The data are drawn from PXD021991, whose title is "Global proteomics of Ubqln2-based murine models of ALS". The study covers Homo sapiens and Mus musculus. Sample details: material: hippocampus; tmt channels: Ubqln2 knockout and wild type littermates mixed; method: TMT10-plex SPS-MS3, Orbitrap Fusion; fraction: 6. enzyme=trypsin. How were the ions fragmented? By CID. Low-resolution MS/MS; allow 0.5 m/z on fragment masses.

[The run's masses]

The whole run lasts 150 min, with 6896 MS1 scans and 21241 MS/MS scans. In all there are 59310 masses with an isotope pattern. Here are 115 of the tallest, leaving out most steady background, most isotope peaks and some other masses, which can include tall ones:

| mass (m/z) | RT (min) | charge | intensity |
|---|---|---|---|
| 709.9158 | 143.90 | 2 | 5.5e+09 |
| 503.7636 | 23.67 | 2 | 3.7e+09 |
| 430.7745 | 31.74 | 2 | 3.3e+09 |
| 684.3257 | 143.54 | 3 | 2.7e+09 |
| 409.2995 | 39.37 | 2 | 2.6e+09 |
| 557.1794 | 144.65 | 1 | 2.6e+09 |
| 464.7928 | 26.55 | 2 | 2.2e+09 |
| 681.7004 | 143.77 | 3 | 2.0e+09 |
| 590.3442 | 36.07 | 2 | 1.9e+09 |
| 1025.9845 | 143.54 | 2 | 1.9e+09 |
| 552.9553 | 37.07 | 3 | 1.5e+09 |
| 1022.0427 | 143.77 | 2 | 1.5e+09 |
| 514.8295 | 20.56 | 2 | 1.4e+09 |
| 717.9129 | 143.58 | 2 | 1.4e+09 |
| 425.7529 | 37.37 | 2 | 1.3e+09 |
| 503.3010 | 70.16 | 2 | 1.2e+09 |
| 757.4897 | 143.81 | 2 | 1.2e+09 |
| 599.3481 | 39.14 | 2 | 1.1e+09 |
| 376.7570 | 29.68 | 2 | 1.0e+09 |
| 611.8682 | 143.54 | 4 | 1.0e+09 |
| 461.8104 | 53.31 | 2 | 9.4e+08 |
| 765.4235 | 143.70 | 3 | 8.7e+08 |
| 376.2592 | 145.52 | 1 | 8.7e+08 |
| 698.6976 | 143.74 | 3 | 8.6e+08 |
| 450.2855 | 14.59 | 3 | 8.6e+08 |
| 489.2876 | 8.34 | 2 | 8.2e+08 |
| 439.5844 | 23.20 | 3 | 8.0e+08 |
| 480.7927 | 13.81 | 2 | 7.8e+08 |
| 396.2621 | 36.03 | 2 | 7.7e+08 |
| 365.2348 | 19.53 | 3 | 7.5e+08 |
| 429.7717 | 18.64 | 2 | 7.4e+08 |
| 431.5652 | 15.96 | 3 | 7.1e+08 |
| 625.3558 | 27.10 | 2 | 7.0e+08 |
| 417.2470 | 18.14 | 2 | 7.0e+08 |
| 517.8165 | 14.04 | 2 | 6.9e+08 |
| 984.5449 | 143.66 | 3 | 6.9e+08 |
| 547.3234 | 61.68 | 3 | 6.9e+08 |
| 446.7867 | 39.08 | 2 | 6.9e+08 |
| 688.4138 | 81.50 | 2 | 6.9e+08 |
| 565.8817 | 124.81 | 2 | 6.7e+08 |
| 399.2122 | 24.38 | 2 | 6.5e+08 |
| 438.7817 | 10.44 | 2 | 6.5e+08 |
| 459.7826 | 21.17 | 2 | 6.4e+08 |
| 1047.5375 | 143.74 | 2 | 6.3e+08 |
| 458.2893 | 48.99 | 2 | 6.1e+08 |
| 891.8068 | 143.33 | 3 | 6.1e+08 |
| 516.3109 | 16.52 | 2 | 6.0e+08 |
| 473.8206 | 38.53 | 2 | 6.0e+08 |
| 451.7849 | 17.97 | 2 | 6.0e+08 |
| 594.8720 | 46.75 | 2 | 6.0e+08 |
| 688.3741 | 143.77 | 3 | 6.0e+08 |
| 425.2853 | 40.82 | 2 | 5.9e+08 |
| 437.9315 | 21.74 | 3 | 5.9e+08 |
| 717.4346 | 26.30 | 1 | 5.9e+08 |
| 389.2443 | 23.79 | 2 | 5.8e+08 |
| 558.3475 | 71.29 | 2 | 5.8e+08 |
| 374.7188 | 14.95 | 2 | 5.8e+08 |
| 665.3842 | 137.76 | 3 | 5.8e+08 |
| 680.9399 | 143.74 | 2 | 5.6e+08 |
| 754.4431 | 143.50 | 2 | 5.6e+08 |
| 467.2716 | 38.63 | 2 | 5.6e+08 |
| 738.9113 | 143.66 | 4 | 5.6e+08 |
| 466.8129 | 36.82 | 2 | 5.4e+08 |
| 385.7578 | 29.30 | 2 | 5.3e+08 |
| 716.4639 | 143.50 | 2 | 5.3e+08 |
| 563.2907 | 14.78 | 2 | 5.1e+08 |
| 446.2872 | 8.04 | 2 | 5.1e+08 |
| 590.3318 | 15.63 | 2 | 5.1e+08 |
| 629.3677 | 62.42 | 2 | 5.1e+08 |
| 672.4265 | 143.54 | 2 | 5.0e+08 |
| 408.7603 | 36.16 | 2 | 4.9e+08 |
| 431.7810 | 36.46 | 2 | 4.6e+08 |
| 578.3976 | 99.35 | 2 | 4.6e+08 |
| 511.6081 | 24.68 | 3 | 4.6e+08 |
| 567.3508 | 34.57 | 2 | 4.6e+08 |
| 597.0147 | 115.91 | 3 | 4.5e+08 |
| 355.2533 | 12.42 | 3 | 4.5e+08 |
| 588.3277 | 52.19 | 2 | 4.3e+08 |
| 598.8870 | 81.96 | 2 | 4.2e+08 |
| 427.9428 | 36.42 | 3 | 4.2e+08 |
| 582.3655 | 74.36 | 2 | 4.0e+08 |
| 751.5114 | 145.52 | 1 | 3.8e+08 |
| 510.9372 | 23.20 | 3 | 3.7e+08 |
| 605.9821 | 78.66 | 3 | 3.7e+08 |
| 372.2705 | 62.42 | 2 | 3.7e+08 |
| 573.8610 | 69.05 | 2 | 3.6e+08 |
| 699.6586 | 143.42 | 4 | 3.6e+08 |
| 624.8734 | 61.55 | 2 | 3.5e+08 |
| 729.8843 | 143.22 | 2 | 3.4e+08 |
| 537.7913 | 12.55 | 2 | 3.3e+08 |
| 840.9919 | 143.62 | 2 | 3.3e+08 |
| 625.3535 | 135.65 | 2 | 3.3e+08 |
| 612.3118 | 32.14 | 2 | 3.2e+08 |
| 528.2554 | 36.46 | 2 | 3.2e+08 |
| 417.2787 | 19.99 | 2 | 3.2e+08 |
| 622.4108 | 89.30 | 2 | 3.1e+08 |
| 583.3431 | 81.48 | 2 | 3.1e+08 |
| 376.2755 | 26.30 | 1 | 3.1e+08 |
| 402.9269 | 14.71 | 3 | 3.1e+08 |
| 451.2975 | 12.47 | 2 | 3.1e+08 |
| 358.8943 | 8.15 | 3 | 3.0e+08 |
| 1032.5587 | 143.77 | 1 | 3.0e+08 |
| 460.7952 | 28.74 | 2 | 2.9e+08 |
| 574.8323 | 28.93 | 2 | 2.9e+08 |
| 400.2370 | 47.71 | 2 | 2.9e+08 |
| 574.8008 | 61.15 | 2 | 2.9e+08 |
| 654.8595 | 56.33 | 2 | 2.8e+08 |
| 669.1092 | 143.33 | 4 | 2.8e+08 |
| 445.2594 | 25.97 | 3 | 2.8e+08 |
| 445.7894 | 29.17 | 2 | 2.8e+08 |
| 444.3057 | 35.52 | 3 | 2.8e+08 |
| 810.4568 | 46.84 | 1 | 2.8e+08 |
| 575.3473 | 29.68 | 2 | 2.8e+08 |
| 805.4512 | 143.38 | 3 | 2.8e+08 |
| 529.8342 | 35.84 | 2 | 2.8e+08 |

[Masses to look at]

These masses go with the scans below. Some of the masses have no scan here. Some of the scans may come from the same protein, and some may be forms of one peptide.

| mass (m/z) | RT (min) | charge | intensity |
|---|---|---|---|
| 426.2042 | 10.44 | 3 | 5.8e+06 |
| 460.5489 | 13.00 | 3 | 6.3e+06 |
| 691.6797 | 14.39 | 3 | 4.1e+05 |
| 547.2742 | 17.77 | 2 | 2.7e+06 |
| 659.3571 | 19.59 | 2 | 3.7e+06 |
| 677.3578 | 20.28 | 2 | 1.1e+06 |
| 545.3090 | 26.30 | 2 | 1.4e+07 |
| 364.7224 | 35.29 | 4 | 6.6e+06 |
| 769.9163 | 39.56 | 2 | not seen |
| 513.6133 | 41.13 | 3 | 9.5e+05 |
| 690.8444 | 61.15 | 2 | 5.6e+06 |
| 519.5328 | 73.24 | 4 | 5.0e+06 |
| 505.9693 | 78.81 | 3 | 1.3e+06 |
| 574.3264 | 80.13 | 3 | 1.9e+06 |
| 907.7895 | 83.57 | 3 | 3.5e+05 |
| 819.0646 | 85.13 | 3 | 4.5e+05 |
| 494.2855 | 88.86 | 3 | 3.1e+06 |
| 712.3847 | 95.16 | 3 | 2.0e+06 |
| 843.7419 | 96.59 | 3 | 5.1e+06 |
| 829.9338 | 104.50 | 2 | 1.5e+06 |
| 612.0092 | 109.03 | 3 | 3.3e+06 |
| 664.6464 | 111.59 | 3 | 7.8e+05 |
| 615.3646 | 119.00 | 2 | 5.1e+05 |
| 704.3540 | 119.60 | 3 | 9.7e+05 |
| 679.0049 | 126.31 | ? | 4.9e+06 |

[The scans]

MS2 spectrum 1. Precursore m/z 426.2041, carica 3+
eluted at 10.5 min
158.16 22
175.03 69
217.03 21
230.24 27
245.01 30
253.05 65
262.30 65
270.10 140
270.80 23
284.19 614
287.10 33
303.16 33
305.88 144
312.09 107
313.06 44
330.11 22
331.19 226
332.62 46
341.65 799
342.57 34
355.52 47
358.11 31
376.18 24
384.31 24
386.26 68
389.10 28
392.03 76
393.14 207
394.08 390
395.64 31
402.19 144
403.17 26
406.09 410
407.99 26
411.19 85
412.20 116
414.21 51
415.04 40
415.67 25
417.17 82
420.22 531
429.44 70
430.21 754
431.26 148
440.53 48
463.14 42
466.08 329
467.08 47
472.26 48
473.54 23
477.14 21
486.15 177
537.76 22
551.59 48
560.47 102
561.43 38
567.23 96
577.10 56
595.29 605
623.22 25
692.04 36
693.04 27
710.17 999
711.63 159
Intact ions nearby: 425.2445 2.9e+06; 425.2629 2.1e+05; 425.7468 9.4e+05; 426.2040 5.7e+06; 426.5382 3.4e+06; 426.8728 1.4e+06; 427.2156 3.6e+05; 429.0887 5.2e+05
Potential peptides:
1. (tmt)-TVHDEC(cam)MR 99%
Fragment annotation: 175.03: y(1); 284.19: b(3)(2+); 303.16: a(1); 331.19: b(1); 341.65: b(4)(2+); 355.52: y(5)(2+); 402.19: a(2); 406.09: b(5)(2+); 412.20: b(2)-H2O; 420.22: prec-H2O(3+); 430.21: b(2); 431.26: b(2) isotope; 466.08: y(3); 467.08: y(3) isotope; 486.15: b(6)(2+); 567.23: b(3); 595.29: y(4); 710.17: y(5)

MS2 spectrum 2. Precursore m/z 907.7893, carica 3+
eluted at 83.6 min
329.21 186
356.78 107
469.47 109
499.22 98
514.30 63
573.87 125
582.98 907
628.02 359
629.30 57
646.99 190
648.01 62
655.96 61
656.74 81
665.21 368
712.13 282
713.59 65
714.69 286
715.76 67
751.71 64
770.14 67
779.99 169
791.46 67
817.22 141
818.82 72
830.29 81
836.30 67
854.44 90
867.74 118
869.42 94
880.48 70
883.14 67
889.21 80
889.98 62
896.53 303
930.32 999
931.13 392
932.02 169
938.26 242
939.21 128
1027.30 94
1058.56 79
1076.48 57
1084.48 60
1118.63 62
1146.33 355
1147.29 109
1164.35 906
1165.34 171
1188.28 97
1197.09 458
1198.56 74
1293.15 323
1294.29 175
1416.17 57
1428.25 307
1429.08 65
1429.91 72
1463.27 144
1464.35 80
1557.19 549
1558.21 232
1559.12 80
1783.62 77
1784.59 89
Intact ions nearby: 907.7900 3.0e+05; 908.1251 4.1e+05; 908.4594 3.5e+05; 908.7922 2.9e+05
Potential peptides:
1. (tmt)-DVSQGTLPSSGAVEPEPEPQGTPGR 90%
Fragment annotation: 329.21: y(3); 356.78: y(7)(2+); 469.47: y(9)(2+); 582.98: y(11)(2+); 646.99: y(12)(2+); 656.74: b(12)-H2O(2+) or b(12)-NH3(2+); 665.21: b(12)(2+); 712.13: y(7); 714.69: b(13)(2+); 751.71: y(15)-H2O(2+); 770.14: b(14)-H2O(2+); 817.22: b(6); 818.82: b(15)-H2O(2+); 896.53: y(18)(2+); 930.32: b(7); 931.13: b(7) isotope; 938.26: y(9); 939.21: y(9) isotope; 1027.30: b(8); 1146.33: b(21)(2+); 1164.35: y(11); 1165.34: y(11) isotope; 1197.09: b(22)(2+); 1293.15: y(12); 1294.29: y(12) isotope; 1783.62: b(16); 1784.59: b(16) isotope

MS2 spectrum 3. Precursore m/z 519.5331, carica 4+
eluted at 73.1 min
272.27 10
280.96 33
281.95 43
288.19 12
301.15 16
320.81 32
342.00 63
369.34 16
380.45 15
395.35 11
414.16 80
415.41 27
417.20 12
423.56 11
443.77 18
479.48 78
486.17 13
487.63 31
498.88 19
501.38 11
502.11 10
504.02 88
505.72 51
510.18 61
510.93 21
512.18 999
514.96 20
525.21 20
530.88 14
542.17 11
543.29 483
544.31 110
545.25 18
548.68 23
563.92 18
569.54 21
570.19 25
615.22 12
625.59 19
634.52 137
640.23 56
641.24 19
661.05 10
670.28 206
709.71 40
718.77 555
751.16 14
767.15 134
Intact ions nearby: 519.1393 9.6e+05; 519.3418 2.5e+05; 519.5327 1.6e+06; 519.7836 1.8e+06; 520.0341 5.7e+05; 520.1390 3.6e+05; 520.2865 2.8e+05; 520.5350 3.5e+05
Potential peptides:
1. (tmt)-ALEPPAEDHRDEVVLR 99%
Fragment annotation: 414.16: b(2); 504.02: y(8)-NH3(2+); 512.18: y(8)(2+); 543.29: b(3); 544.31: b(3) isotope; 634.52: y(10)(2+) or b(15)(3+); 640.23: b(4); 641.24: b(4) isotope; 670.28: y(11)(2+); 718.77: y(12)(2+); 767.15: y(13)(2+)

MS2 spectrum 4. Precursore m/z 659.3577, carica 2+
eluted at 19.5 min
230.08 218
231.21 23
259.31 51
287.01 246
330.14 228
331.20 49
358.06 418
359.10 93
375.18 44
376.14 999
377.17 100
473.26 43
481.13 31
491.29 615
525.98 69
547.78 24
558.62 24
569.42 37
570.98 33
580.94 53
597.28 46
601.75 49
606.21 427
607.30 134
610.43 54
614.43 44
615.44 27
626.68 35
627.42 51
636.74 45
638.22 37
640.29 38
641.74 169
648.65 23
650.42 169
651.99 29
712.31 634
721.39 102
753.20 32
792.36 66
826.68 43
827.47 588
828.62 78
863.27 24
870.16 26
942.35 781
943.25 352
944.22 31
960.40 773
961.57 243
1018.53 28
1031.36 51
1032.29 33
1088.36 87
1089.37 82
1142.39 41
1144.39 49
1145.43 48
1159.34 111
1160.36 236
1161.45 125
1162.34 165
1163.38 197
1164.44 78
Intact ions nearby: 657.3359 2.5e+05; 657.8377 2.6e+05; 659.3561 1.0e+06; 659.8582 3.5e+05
Potential peptides:
1. (tmt)-GAPAADDDK(tmt) 99%
Fragment annotation: 287.01: b(1); 330.14: a(2); 358.06: b(2); 359.10: b(2) isotope; 376.14: y(1); 377.17: y(1) isotope; 473.26: y(2)-H2O; 491.29: y(2); 597.28: b(5); 606.21: y(3); 607.30: y(3) isotope; 650.42: prec-H2O(2+); 712.31: b(6); 721.39: y(4); 792.36: y(5); 827.47: b(7); 828.62: b(7) isotope; 863.27: y(6); 942.35: b(8); 943.25: b(8) isotope; 960.40: y(7); 961.57: y(7) isotope; 1031.36: y(8); 1032.29: y(8) isotope

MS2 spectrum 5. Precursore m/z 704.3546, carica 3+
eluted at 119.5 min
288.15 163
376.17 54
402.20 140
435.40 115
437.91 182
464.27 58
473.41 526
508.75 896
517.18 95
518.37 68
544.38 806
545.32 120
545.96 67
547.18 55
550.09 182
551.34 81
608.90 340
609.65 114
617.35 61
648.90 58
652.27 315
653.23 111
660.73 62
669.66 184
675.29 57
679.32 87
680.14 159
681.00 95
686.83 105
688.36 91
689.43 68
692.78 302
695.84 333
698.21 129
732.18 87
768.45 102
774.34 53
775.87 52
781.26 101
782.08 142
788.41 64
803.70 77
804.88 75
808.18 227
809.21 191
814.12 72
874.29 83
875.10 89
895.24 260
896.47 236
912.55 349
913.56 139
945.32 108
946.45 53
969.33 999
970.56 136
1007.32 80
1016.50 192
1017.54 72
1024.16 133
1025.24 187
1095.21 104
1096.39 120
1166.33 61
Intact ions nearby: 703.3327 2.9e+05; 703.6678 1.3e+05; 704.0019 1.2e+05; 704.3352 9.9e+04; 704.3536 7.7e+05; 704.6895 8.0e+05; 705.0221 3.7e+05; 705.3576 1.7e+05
Potential peptides:
1. (tmt)-TSVSQAAAAAESEEDFLR 99%
Fragment annotation: 288.15: y(2); 508.75: b(9)(2+); 517.18: b(3); 544.38: b(10)(2+); 550.09: y(4); 608.90: b(11)(2+); 652.27: b(12)(2+); 679.32: y(5); 698.21: prec-H2O(3+); 732.18: b(5); 781.26: b(14)(2+); 808.18: y(6); 874.29: b(7); 895.24: y(7); 912.55: b(16)(2+); 945.32: b(8); 946.45: b(8) isotope; 969.33: b(17)(2+); 1007.32: y(8)-NH3; 1016.50: b(9); 1017.54: b(9) isotope; 1024.16: y(8); 1095.21: y(9); 1166.33: y(10)

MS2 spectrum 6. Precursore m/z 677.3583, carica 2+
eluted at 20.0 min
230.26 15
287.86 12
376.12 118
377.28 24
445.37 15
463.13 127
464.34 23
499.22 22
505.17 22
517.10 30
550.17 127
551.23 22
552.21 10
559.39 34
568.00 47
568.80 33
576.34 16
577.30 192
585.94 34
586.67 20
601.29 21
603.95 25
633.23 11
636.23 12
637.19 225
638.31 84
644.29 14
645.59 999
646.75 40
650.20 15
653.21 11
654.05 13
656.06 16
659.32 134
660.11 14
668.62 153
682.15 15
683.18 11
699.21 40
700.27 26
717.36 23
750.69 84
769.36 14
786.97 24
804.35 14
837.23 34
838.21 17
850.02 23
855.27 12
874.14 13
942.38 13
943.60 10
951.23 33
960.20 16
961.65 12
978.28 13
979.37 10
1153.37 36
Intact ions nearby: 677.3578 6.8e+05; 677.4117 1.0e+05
Potential peptides:
1. TVSDNSLSSSK(tmt) 99%
Fragment annotation: 376.12: y(1); 377.28: y(1) isotope; 463.13: y(2); 499.22: b(5)-H2O; 517.10: b(5); 550.17: y(3); 551.23: y(3) isotope; 577.30: y(9)(2+); 585.94: b(6)-H2O; 603.95: b(6); 637.19: y(4); 638.31: y(4) isotope; 699.21: b(7)-H2O; 717.36: b(7); 837.23: y(6); 838.21: y(6) isotope; 951.23: y(7); 1153.37: y(9)

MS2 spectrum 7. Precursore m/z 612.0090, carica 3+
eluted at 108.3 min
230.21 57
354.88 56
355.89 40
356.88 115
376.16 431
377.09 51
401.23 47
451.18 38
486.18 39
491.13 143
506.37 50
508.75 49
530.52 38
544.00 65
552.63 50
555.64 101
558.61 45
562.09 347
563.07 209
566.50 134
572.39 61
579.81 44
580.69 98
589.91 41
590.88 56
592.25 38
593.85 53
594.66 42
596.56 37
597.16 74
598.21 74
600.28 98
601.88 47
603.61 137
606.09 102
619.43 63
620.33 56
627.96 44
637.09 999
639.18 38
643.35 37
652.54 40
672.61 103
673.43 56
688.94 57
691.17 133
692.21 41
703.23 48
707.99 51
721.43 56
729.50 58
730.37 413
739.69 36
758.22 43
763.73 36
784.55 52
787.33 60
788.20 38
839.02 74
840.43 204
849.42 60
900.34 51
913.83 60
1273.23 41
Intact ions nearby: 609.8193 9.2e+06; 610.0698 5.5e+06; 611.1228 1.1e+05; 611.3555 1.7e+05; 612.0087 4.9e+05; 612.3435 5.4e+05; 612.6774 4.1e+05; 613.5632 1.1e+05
Potential peptides:
1. (tmt)-QISTQLDQEWK(tmt) 98%
Fragment annotation: 376.16: y(1); 377.09: y(1) isotope; 562.09: y(2); 572.39: b(8)(2+); 606.09: prec-H2O(3+); 637.09: b(9)(2+); 691.17: y(3); 692.21: y(3) isotope; 730.37: b(10)(2+); 787.33: b(5); 788.20: b(5) isotope; 900.34: b(6)

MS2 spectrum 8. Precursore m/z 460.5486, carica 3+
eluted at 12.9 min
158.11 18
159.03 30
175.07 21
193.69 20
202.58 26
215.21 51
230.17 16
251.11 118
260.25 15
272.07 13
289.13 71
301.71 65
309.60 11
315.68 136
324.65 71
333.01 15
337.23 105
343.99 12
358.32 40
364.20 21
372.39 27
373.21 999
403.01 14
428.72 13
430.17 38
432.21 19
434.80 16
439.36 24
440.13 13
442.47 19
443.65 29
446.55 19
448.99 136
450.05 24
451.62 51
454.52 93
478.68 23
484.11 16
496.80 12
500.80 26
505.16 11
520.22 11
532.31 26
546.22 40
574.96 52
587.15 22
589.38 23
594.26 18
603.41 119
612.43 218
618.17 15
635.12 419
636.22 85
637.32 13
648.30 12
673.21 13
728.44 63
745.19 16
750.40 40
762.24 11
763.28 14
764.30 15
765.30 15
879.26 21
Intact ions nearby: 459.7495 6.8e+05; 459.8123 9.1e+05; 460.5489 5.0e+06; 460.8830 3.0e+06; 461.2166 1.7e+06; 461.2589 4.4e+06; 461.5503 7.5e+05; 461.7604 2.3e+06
Potential peptides:
1. (tmt)-RDEDWC(cam)GGR 99%
Fragment annotation: 159.03: imm. W; 175.07: y(1); 251.11: b(2)(2+); 289.13: y(3); 315.68: b(3)(2+); 358.32: a(1); 373.21: b(4)(2+); 448.99: y(4); 450.05: y(4) isotope; 454.52: prec-H2O(3+); 546.22: b(6)(2+); 574.96: b(7)(2+); 603.41: b(8)(2+); 612.43: b(3)-H2O; 635.12: y(5); 636.22: y(5) isotope; 750.40: y(6); 879.26: y(7)

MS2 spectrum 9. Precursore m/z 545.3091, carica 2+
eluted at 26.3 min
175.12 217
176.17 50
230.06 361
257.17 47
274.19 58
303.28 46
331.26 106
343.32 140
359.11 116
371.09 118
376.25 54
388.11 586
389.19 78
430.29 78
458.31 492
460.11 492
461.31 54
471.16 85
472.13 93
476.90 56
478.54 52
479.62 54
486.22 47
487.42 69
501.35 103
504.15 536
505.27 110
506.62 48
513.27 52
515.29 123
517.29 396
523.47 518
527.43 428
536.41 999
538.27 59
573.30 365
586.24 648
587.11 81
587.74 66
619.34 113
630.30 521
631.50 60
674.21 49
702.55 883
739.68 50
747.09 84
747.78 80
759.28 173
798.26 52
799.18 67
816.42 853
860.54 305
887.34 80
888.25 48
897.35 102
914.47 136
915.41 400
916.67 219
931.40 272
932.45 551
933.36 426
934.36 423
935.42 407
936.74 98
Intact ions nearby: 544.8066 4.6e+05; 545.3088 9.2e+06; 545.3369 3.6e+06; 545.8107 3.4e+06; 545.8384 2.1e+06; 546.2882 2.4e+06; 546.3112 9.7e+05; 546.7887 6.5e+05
Potential peptides:
1. (tmt)-TEIENVR 99%
Fragment annotation: 175.12: y(1); 257.17: y(2)-NH3; 274.19: y(2); 303.28: a(1); 331.26: b(1); 371.09: y(3)-NH3 or y(6)-H2O(2+); 388.11: y(3); 389.19: y(3) isotope; 460.11: b(2); 461.31: b(2) isotope; 517.29: y(4); 536.41: prec-H2O(2+); 573.30: b(3); 630.30: y(5); 631.50: y(5) isotope; 759.28: y(6); 798.26: b(5)-H2O; 816.42: b(5); 897.35: b(6)-H2O; 915.41: b(6)

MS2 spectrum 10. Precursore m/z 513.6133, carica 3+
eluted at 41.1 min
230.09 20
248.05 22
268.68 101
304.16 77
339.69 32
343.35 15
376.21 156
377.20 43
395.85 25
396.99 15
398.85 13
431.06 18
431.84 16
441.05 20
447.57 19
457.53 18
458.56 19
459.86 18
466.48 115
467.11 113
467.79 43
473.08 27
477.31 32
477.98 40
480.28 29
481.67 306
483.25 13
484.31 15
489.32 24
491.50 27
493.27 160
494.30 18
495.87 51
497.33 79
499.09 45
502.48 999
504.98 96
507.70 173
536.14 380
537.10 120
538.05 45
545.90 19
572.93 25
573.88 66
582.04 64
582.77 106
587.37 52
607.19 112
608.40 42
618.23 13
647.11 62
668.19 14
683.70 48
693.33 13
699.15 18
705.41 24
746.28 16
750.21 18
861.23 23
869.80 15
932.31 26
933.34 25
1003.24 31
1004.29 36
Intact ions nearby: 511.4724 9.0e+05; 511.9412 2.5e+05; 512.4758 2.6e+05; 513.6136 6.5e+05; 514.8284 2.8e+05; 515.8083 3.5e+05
Potential peptides:
1. (tmt)-LSTSQDAAC(cam)K(tmt) 99%
Fragment annotation: 268.68: y(2)(2+); 304.16: y(3)(2+); 339.69: y(4)(2+); 376.21: y(1); 377.20: y(1) isotope; 466.48: b(7)(2+); 493.27: b(8)-H2O(2+); 502.48: b(8)(2+); 504.98: y(7)(2+); 507.70: prec-H2O(3+); 536.14: y(2); 537.10: y(2) isotope; 582.77: b(9)(2+); 607.19: y(3); 861.23: b(6); 932.31: b(7)

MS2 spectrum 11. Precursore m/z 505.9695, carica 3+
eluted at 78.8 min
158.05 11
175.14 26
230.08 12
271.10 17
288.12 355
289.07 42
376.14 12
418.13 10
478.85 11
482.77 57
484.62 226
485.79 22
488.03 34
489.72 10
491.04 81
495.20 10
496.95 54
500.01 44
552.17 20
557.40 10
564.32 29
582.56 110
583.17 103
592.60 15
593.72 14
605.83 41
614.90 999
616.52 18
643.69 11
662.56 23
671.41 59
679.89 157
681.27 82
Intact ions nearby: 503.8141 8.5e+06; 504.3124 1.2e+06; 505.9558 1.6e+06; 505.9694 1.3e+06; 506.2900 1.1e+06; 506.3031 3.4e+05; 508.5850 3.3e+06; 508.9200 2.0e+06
Potential peptides:
1. (tmt)-K(tmt)FTEYTLR 98%
Fragment annotation: 175.14: y(1); 288.12: y(2); 482.77: b(4)(2+); 500.01: prec-H2O(3+); 552.17: y(4); 564.32: b(5)(2+); 605.83: b(6)-H2O(2+); 614.90: b(6)(2+); 662.56: b(7)-H2O(2+); 671.41: b(7)(2+); 681.27: y(5)

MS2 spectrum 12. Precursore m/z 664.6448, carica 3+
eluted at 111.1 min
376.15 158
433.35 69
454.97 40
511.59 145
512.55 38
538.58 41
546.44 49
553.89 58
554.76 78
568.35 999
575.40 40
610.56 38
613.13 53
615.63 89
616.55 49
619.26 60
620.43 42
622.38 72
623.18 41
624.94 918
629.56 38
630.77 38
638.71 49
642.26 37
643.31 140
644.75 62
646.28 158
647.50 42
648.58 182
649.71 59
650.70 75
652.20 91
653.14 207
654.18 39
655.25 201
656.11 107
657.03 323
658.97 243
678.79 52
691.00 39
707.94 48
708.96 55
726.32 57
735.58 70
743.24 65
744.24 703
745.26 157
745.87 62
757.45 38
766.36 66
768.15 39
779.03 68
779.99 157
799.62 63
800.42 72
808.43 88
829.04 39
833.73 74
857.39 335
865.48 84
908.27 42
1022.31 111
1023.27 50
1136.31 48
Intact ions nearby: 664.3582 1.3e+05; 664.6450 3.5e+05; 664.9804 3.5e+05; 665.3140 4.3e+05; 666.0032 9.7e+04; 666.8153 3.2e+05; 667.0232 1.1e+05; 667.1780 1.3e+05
Potential peptides:
1. (tmt)-AEEGYENLLSPSDMAH 90%
Fragment annotation: 568.35: b(8)(2+); 615.63: b(9)-H2O(2+); 624.94: b(9)(2+); 657.03: y(6); 744.24: y(7); 745.26: y(7) isotope; 857.39: y(8); 908.27: b(6); 1022.31: b(7); 1023.27: b(7) isotope

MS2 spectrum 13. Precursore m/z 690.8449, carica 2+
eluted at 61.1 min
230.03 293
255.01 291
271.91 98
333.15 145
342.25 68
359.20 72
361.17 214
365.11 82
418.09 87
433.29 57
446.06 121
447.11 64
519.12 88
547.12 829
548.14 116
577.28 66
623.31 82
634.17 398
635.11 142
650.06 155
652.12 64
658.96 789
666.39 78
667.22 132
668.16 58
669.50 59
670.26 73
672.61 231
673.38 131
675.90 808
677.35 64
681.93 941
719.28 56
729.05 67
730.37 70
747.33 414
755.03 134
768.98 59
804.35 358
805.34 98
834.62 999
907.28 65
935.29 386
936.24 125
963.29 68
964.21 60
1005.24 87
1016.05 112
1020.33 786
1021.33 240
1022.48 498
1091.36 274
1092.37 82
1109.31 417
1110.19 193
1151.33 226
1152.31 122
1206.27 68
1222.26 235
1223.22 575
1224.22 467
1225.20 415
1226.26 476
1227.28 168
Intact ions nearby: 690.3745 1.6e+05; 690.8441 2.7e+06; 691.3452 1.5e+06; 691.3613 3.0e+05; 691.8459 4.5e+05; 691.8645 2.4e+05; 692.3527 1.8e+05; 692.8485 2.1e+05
Potential peptides:
1. (tmt)-MGESLGMSSPR 99%
Fragment annotation: 255.01: y(2)-NH3; 271.91: y(2); 333.15: a(1); 342.25: y(3)-NH3; 359.20: y(3); 361.17: b(1); 418.09: b(2); 446.06: y(4); 519.12: a(3); 547.12: b(3); 548.14: b(3) isotope; 577.28: y(5); 634.17: y(6) or b(4); 681.93: prec-H2O(2+); 719.28: a(5); 747.33: y(7); 804.35: b(6); 805.34: b(6) isotope; 834.62: y(8); 907.28: a(7); 935.29: b(7); 936.24: b(7) isotope; 963.29: y(9); 1020.33: y(10); 1021.33: y(10) isotope; 1022.48: b(8); 1091.36: b(9)-H2O; 1092.37: b(9)-H2O isotope; 1109.31: b(9); 1110.19: b(9) isotope; 1206.27: b(10)

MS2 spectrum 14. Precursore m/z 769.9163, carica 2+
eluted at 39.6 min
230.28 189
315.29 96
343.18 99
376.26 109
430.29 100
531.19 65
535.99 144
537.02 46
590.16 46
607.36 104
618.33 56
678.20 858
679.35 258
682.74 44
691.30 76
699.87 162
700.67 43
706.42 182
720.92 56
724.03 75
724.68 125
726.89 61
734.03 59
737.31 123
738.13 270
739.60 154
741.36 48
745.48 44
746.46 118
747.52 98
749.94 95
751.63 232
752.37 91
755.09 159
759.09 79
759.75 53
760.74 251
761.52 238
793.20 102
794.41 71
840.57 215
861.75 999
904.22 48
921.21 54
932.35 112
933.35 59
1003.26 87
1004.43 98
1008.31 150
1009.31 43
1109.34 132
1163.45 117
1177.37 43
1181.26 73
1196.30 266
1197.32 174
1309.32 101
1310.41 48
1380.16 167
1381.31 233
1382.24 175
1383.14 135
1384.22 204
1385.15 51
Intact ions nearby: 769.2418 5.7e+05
The same neutral mass as scan 10, at another charge, but 2 min earlier. Shared peaks include that scan's b(7), y(1), y(2) and y(3).
Potential peptides:
1. (tmt)-LSTSQDAAC(cam)K(tmt) 99%
Fragment annotation: 315.29: a(1); 343.18: b(1); 376.26: y(1); 430.29: b(2); 531.19: b(3); 535.99: y(2); 537.02: y(2) isotope; 607.36: y(3); 618.33: b(4); 678.20: y(4); 679.35: y(4) isotope; 746.46: b(5); 760.74: prec-H2O(2+); 793.20: y(5); 921.21: y(6); 932.35: b(7); 933.35: b(7) isotope; 1003.26: b(8); 1008.31: y(7); 1009.31: y(7) isotope; 1109.34: y(8); 1163.45: b(9); 1196.30: y(9); 1197.32: y(9) isotope

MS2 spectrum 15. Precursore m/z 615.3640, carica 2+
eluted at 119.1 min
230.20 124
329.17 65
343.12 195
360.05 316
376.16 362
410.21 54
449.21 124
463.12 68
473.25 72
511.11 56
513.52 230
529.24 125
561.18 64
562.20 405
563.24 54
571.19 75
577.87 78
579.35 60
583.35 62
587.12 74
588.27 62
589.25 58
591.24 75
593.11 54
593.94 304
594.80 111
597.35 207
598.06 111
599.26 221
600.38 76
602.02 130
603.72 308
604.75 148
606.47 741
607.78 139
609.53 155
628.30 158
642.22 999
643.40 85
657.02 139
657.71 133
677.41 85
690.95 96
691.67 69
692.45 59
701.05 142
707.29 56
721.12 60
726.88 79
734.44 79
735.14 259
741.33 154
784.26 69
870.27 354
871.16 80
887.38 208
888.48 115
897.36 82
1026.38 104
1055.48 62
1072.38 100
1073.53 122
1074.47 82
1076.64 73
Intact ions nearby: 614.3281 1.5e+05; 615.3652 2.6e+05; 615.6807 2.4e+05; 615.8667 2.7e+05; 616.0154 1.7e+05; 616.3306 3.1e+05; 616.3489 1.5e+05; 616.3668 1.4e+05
Potential peptides:
1. (tmt)-LWVLEGQR 99%
Fragment annotation: 343.12: b(1); 360.05: y(3); 511.11: b(2)-H2O; 529.24: b(2); 606.47: prec-H2O(2+); 628.30: b(3); 741.33: b(4); 870.27: b(5) or y(7)-NH3; 887.38: y(7); 888.48: y(7) isotope; 1055.48: b(7)

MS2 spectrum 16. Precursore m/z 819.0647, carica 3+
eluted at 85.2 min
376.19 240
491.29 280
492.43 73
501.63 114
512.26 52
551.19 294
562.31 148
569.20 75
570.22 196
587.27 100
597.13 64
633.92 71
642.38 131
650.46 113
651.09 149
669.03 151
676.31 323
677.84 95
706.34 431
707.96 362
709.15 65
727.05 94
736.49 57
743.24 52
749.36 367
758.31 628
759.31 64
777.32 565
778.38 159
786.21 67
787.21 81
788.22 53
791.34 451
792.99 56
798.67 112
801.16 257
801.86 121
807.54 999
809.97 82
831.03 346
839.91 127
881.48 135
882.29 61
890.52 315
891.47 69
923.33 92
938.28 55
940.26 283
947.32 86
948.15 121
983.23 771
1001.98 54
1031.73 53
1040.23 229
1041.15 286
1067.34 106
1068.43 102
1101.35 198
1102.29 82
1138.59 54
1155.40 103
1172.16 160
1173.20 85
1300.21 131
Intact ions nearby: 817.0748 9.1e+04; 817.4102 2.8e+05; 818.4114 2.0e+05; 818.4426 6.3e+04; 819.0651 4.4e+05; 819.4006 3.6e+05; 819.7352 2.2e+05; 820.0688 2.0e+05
Potential peptides:
1. (tmt)-HDDFEEVAQNTYTNADK(tmt) 99%
Fragment annotation: 376.19: y(1); 491.29: y(2); 492.43: y(2) isotope; 501.63: b(6)(2+); 551.19: b(7)(2+); 562.31: y(3); 587.27: b(8)(2+); 597.13: b(3); 651.09: b(9)(2+); 676.31: y(4); 677.84: y(10)(2+); 707.96: b(10)(2+); 749.36: b(11)-H2O(2+); 758.31: b(11)(2+); 777.32: y(5); 778.38: y(5) isotope; 831.03: b(12)-H2O(2+); 839.91: b(12)(2+); 881.48: b(13)-H2O(2+); 890.52: b(13)(2+); 923.33: y(6)-NH3; 938.28: b(14)-H2O(2+); 940.26: y(6); 947.32: b(14)(2+); 983.23: b(15)(2+); 1040.23: b(16)(2+); 1101.35: b(7); 1102.29: b(7) isotope; 1155.40: y(8)

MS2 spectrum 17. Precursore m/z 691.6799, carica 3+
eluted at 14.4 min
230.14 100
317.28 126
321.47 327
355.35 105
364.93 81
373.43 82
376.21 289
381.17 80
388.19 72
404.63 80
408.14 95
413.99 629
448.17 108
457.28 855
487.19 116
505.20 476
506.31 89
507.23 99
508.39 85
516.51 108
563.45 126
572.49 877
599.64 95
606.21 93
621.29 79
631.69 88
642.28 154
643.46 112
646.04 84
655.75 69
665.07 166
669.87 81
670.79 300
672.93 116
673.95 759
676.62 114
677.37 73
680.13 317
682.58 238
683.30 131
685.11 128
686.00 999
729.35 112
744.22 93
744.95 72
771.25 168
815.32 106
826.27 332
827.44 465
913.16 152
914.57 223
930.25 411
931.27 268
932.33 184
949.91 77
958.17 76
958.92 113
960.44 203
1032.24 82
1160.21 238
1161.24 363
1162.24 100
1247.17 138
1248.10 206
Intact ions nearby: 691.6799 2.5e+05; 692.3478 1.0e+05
Potential peptides:
1. (tmt)-TGNNQADTESPSHEK(tmt) 99%
Fragment annotation: 321.47: y(3)(2+); 376.21: y(1); 388.19: b(2); 487.19: y(2)-H2O; 505.20: y(2); 506.31: y(2) isotope; 507.23: b(8)-H2O(2+); 516.51: b(8)(2+); 572.49: y(8)(2+); 642.28: y(3); 665.07: y(10)(2+); 672.93: b(11)(2+); 729.35: y(4) or y(11)(2+); 744.22: b(5); 815.32: b(6); 826.27: y(5); 930.25: b(7); 931.27: b(7) isotope; 1160.21: b(9)

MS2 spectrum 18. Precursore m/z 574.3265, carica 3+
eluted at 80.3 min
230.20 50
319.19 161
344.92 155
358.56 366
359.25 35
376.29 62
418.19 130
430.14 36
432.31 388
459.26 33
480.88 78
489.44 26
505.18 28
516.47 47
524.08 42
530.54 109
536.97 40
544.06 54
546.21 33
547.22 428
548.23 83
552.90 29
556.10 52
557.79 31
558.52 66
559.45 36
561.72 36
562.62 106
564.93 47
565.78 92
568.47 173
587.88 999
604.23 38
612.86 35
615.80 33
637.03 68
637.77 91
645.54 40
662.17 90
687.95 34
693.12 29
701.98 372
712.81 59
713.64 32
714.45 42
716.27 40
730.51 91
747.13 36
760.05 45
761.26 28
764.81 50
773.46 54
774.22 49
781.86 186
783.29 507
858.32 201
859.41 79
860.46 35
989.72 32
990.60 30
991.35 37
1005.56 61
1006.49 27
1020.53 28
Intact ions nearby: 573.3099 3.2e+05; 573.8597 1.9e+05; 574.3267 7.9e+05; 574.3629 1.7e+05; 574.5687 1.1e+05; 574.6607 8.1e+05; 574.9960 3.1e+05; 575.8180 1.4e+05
Potential peptides:
1. (tmt)-K(tmt)EFPVDVEGSR 99%
Fragment annotation: 319.19: y(3); 358.56: b(2)(2+); 432.31: b(3)(2+); 530.54: b(5)(2+); 547.22: y(5); 548.23: y(5) isotope; 587.88: b(6)(2+); 637.77: b(7)(2+); 662.17: y(6); 701.98: b(8)(2+); 730.51: b(9)(2+); 858.32: y(8); 859.41: y(8) isotope; 1005.56: y(9); 1006.49: y(9) isotope

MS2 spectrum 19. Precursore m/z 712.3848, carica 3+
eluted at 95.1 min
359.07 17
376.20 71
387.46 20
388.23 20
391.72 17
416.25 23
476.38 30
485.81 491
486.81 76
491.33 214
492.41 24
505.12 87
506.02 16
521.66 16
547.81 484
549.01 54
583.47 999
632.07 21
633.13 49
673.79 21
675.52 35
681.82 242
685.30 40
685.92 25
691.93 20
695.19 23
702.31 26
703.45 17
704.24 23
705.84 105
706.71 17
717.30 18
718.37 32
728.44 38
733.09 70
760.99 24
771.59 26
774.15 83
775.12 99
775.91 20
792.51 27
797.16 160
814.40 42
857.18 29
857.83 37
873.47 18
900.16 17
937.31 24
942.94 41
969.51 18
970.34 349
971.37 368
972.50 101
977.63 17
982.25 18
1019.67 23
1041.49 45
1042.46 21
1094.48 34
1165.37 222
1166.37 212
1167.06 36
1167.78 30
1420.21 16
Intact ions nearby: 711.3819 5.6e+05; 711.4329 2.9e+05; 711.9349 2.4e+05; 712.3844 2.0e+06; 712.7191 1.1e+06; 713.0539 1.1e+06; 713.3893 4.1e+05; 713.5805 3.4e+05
Potential peptides:
1. (tmt)-GEPGGGPAELAPVGPDEK(tmt) 90%
Fragment annotation: 376.20: y(1); 416.25: b(2); 485.81: y(7)(2+); 491.33: b(9)(2+); 505.12: y(2); 506.02: y(2) isotope; 547.81: b(10)(2+); 583.47: b(11)(2+); 681.82: b(13)(2+); 774.15: y(5); 775.12: y(14)-NH3(2+); 970.34: y(7); 1041.49: y(8); 1042.46: y(8) isotope; 1094.48: b(10); 1165.37: b(11)

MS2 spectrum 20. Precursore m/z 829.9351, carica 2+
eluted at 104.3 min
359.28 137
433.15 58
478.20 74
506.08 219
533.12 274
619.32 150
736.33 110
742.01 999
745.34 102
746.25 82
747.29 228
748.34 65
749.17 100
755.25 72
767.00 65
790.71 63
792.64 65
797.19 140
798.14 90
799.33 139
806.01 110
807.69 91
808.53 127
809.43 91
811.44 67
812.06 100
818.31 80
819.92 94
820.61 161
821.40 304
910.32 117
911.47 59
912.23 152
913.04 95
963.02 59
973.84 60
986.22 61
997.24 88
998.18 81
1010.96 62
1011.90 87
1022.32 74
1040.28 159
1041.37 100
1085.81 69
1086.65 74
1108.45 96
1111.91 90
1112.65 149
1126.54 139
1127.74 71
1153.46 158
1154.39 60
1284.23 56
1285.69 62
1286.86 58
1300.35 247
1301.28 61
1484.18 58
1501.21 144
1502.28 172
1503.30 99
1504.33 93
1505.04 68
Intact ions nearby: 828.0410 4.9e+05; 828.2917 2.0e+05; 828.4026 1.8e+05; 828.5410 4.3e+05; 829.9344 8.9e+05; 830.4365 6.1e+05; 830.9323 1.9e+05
Potential peptides:
1. (tmt)-EFLQYSEGTLSR 99%
Fragment annotation: 478.20: a(2); 506.08: b(2); 533.12: y(5); 619.32: b(3); 747.29: b(4); 748.34: b(4) isotope; 749.17: y(7); 820.61: prec-H2O(2+); 910.32: b(5); 911.47: b(5) isotope; 912.23: y(8); 913.04: y(8) isotope; 997.24: b(6); 1022.32: y(9)-H2O; 1040.28: y(9); 1041.37: y(9) isotope; 1108.45: b(7)-H2O; 1126.54: b(7); 1153.46: y(10); 1154.39: y(10) isotope; 1300.35: y(11); 1301.28: y(11) isotope

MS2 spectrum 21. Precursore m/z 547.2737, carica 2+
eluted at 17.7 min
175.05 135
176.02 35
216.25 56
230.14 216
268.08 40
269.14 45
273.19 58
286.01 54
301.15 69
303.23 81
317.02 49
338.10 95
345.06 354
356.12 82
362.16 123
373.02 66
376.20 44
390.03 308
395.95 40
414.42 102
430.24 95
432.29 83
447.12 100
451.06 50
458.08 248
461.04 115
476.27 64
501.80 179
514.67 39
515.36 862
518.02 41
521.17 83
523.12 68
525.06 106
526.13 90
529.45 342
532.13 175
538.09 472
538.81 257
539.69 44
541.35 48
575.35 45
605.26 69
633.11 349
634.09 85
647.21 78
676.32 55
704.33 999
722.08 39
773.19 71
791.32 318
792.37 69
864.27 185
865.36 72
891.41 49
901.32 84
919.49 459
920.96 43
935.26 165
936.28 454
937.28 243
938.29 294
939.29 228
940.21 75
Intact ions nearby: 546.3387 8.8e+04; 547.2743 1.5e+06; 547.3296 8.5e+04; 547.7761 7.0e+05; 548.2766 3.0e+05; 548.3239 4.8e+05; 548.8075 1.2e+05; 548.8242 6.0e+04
Potential peptides:
1. (tmt)-C(cam)GWASQR 99%
Fragment annotation: 175.05: y(1); 286.01: y(2)-NH3; 303.23: y(2); 362.16: a(1); 390.03: y(3) or b(1); 447.12: b(2); 461.04: y(4); 538.09: prec-H2O(2+); 605.26: a(3); 633.11: b(3); 634.09: b(3) isotope; 647.21: y(5); 676.32: a(4); 704.33: y(6); 773.19: b(5)-H2O; 791.32: b(5); 792.37: b(5) isotope; 891.41: a(6); 901.32: b(6)-H2O; 919.49: b(6)

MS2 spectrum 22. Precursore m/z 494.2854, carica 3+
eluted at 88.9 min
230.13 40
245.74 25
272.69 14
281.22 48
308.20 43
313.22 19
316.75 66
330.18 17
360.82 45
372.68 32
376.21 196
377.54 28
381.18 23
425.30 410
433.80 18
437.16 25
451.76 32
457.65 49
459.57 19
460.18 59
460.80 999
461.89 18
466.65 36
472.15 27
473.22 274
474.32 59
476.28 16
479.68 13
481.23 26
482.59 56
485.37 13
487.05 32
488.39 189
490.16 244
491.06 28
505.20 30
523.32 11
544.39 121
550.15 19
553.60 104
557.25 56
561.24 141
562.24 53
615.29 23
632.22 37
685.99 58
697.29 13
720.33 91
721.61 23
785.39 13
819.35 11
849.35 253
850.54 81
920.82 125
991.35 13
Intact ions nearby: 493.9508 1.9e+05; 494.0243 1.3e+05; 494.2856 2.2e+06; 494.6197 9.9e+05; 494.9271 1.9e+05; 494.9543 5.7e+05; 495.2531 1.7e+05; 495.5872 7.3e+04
Potential peptides:
1. (tmt)-VDLYEAANK(tmt) 99%
Fragment annotation: 245.74: y(2)(2+); 281.22: y(3)(2+); 316.75: y(4)(2+); 360.82: b(4)(2+); 376.21: y(1); 381.18: y(5)(2+); 425.30: b(5)(2+); 451.76: b(6)-H2O(2+); 460.80: b(6)(2+); 473.22: y(2)-NH3; 474.32: y(2)-NH3 isotope; 488.39: prec-H2O(3+); 490.16: y(2); 491.06: y(2) isotope; 544.39: b(8)-H2O(2+); 553.60: b(8)(2+); 557.25: b(3); 561.24: y(3); 562.24: y(3) isotope; 615.29: y(4)-NH3; 632.22: y(4); 720.33: b(4); 849.35: b(5); 850.54: b(5) isotope

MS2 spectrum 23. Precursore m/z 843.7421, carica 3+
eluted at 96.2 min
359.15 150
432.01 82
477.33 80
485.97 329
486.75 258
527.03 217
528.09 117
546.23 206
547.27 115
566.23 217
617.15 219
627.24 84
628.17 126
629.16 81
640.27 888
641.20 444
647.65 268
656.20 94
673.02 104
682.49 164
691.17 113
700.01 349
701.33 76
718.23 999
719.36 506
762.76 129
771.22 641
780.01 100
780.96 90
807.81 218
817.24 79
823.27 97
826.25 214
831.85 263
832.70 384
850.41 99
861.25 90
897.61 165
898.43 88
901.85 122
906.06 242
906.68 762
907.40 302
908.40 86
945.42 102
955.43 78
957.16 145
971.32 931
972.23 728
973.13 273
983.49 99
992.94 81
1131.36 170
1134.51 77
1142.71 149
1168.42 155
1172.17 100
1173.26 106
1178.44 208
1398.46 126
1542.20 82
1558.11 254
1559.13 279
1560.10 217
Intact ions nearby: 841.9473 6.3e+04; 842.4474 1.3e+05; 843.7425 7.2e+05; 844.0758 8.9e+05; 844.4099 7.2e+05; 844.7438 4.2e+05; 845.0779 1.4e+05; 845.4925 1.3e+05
Potential peptides:
1. (tmt)-EPALPLDSDSGSC(cam)PGVTANGEAR 99%
Fragment annotation: 359.15: b(1); 432.01: y(4); 546.23: y(5); 566.23: y(11)(2+); 617.15: y(6); 640.27: b(4); 641.20: b(4) isotope; 656.20: b(11)(2+); 700.01: b(12)(2+); 701.33: y(7)-NH3; 718.23: y(7); 719.36: y(7) isotope; 780.01: b(13)(2+); 817.24: y(8); 850.41: b(6); 906.68: b(16)(2+); 945.42: y(19)(2+); 957.16: b(17)(2+); 971.32: y(10); 972.23: y(10) isotope; 983.49: b(18)-H2O(2+); 992.94: y(20)-H2O(2+) or b(18)(2+); 1131.36: y(11); 1142.71: b(21)(2+); 1178.44: b(22)(2+); 1398.46: b(12)

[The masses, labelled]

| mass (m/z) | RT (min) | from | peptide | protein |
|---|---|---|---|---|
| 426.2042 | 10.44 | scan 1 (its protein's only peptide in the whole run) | (tmt)-TVHDEC(cam)MR | Dgke (rests on one peptide) |
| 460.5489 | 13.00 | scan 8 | (tmt)-RDEDWC(cam)GGR | Kalrn |
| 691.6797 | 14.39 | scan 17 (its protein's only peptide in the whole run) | (tmt)-TGNNQADTESPSHEK(tmt) | Cacna1c (rests on one peptide) |
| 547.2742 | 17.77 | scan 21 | (tmt)-C(cam)GWASQR | Arhgap23 |
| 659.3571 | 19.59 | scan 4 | (tmt)-GAPAADDDK(tmt) | Foxg1 |
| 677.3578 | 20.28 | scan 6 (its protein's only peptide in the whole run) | TVSDNSLSSSK(tmt) | Fnbp1 (rests on one peptide) |
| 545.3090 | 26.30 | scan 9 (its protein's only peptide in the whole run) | (tmt)-TEIENVR | Kcnc1 (rests on one peptide) |
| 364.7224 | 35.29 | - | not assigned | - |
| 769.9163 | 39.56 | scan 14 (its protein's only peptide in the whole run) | (tmt)-LSTSQDAAC(cam)K(tmt) | Ppp6r3 (rests on one peptide) |
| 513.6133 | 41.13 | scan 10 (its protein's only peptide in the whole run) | (tmt)-LSTSQDAAC(cam)K(tmt) | Ppp6r3 (rests on one peptide) |
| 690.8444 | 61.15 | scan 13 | (tmt)-MGESLGMSSPR | Ildr2 |
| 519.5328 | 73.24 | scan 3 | (tmt)-ALEPPAEDHRDEVVLR | Arhgap23 |
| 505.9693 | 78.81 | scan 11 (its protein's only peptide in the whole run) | (tmt)-K(tmt)FTEYTLR | Dcc (rests on one peptide) |
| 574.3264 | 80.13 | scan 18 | (tmt)-K(tmt)EFPVDVEGSR | Kalrn |
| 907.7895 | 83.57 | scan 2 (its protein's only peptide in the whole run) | (tmt)-DVSQGTLPSSGAVEPEPEPQGTPGR | Ahctf1 (rests on one peptide) |
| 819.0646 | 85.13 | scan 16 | (tmt)-HDDFEEVAQNTYTNADK(tmt) | Kalrn |
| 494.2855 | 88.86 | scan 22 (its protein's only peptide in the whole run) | (tmt)-VDLYEAANK(tmt) | Ptges2 (rests on one peptide) |
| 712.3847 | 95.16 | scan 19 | (tmt)-GEPGGGPAELAPVGPDEK(tmt) | Foxg1 |
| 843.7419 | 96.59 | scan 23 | (tmt)-EPALPLDSDSGSC(cam)PGVTANGEAR | Arhgef2 |
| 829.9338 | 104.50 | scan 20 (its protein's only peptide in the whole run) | (tmt)-EFLQYSEGTLSR | Arc (rests on one peptide) |
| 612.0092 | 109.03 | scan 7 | (tmt)-QISTQLDQEWK(tmt) | Kalrn |
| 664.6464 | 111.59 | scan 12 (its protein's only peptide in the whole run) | (tmt)-AEEGYENLLSPSDMAH | Lrpap1 (rests on one peptide) |
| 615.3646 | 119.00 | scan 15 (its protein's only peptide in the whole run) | (tmt)-LWVLEGQR | Lrfn4 (rests on one peptide) |
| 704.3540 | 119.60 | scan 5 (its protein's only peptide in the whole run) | (tmt)-TSVSQAAAAAESEEDFLR | Tpgs1 (rests on one peptide) |
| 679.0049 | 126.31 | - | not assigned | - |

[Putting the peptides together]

- Scans 3 and 21: 2 peptides of Rho GTPase-activating protein 23 (Arhgap23, Q69ZH9). These scans cover residues 378-384 and 475-490 of its 1483 residues.
- Scans 4 and 19: 2 peptides of Forkhead box protein G1 (Foxg1, Q60987). These scans cover residues 87-95 and 120-137 of its 481 residues.
- Scans 7, 8, 16 and 18: 4 peptides of Kalirin (Kalrn, A2CG49). These scans cover residues 196-206, 373-383, 562-578 and 1001-1009 of its 2964 residues.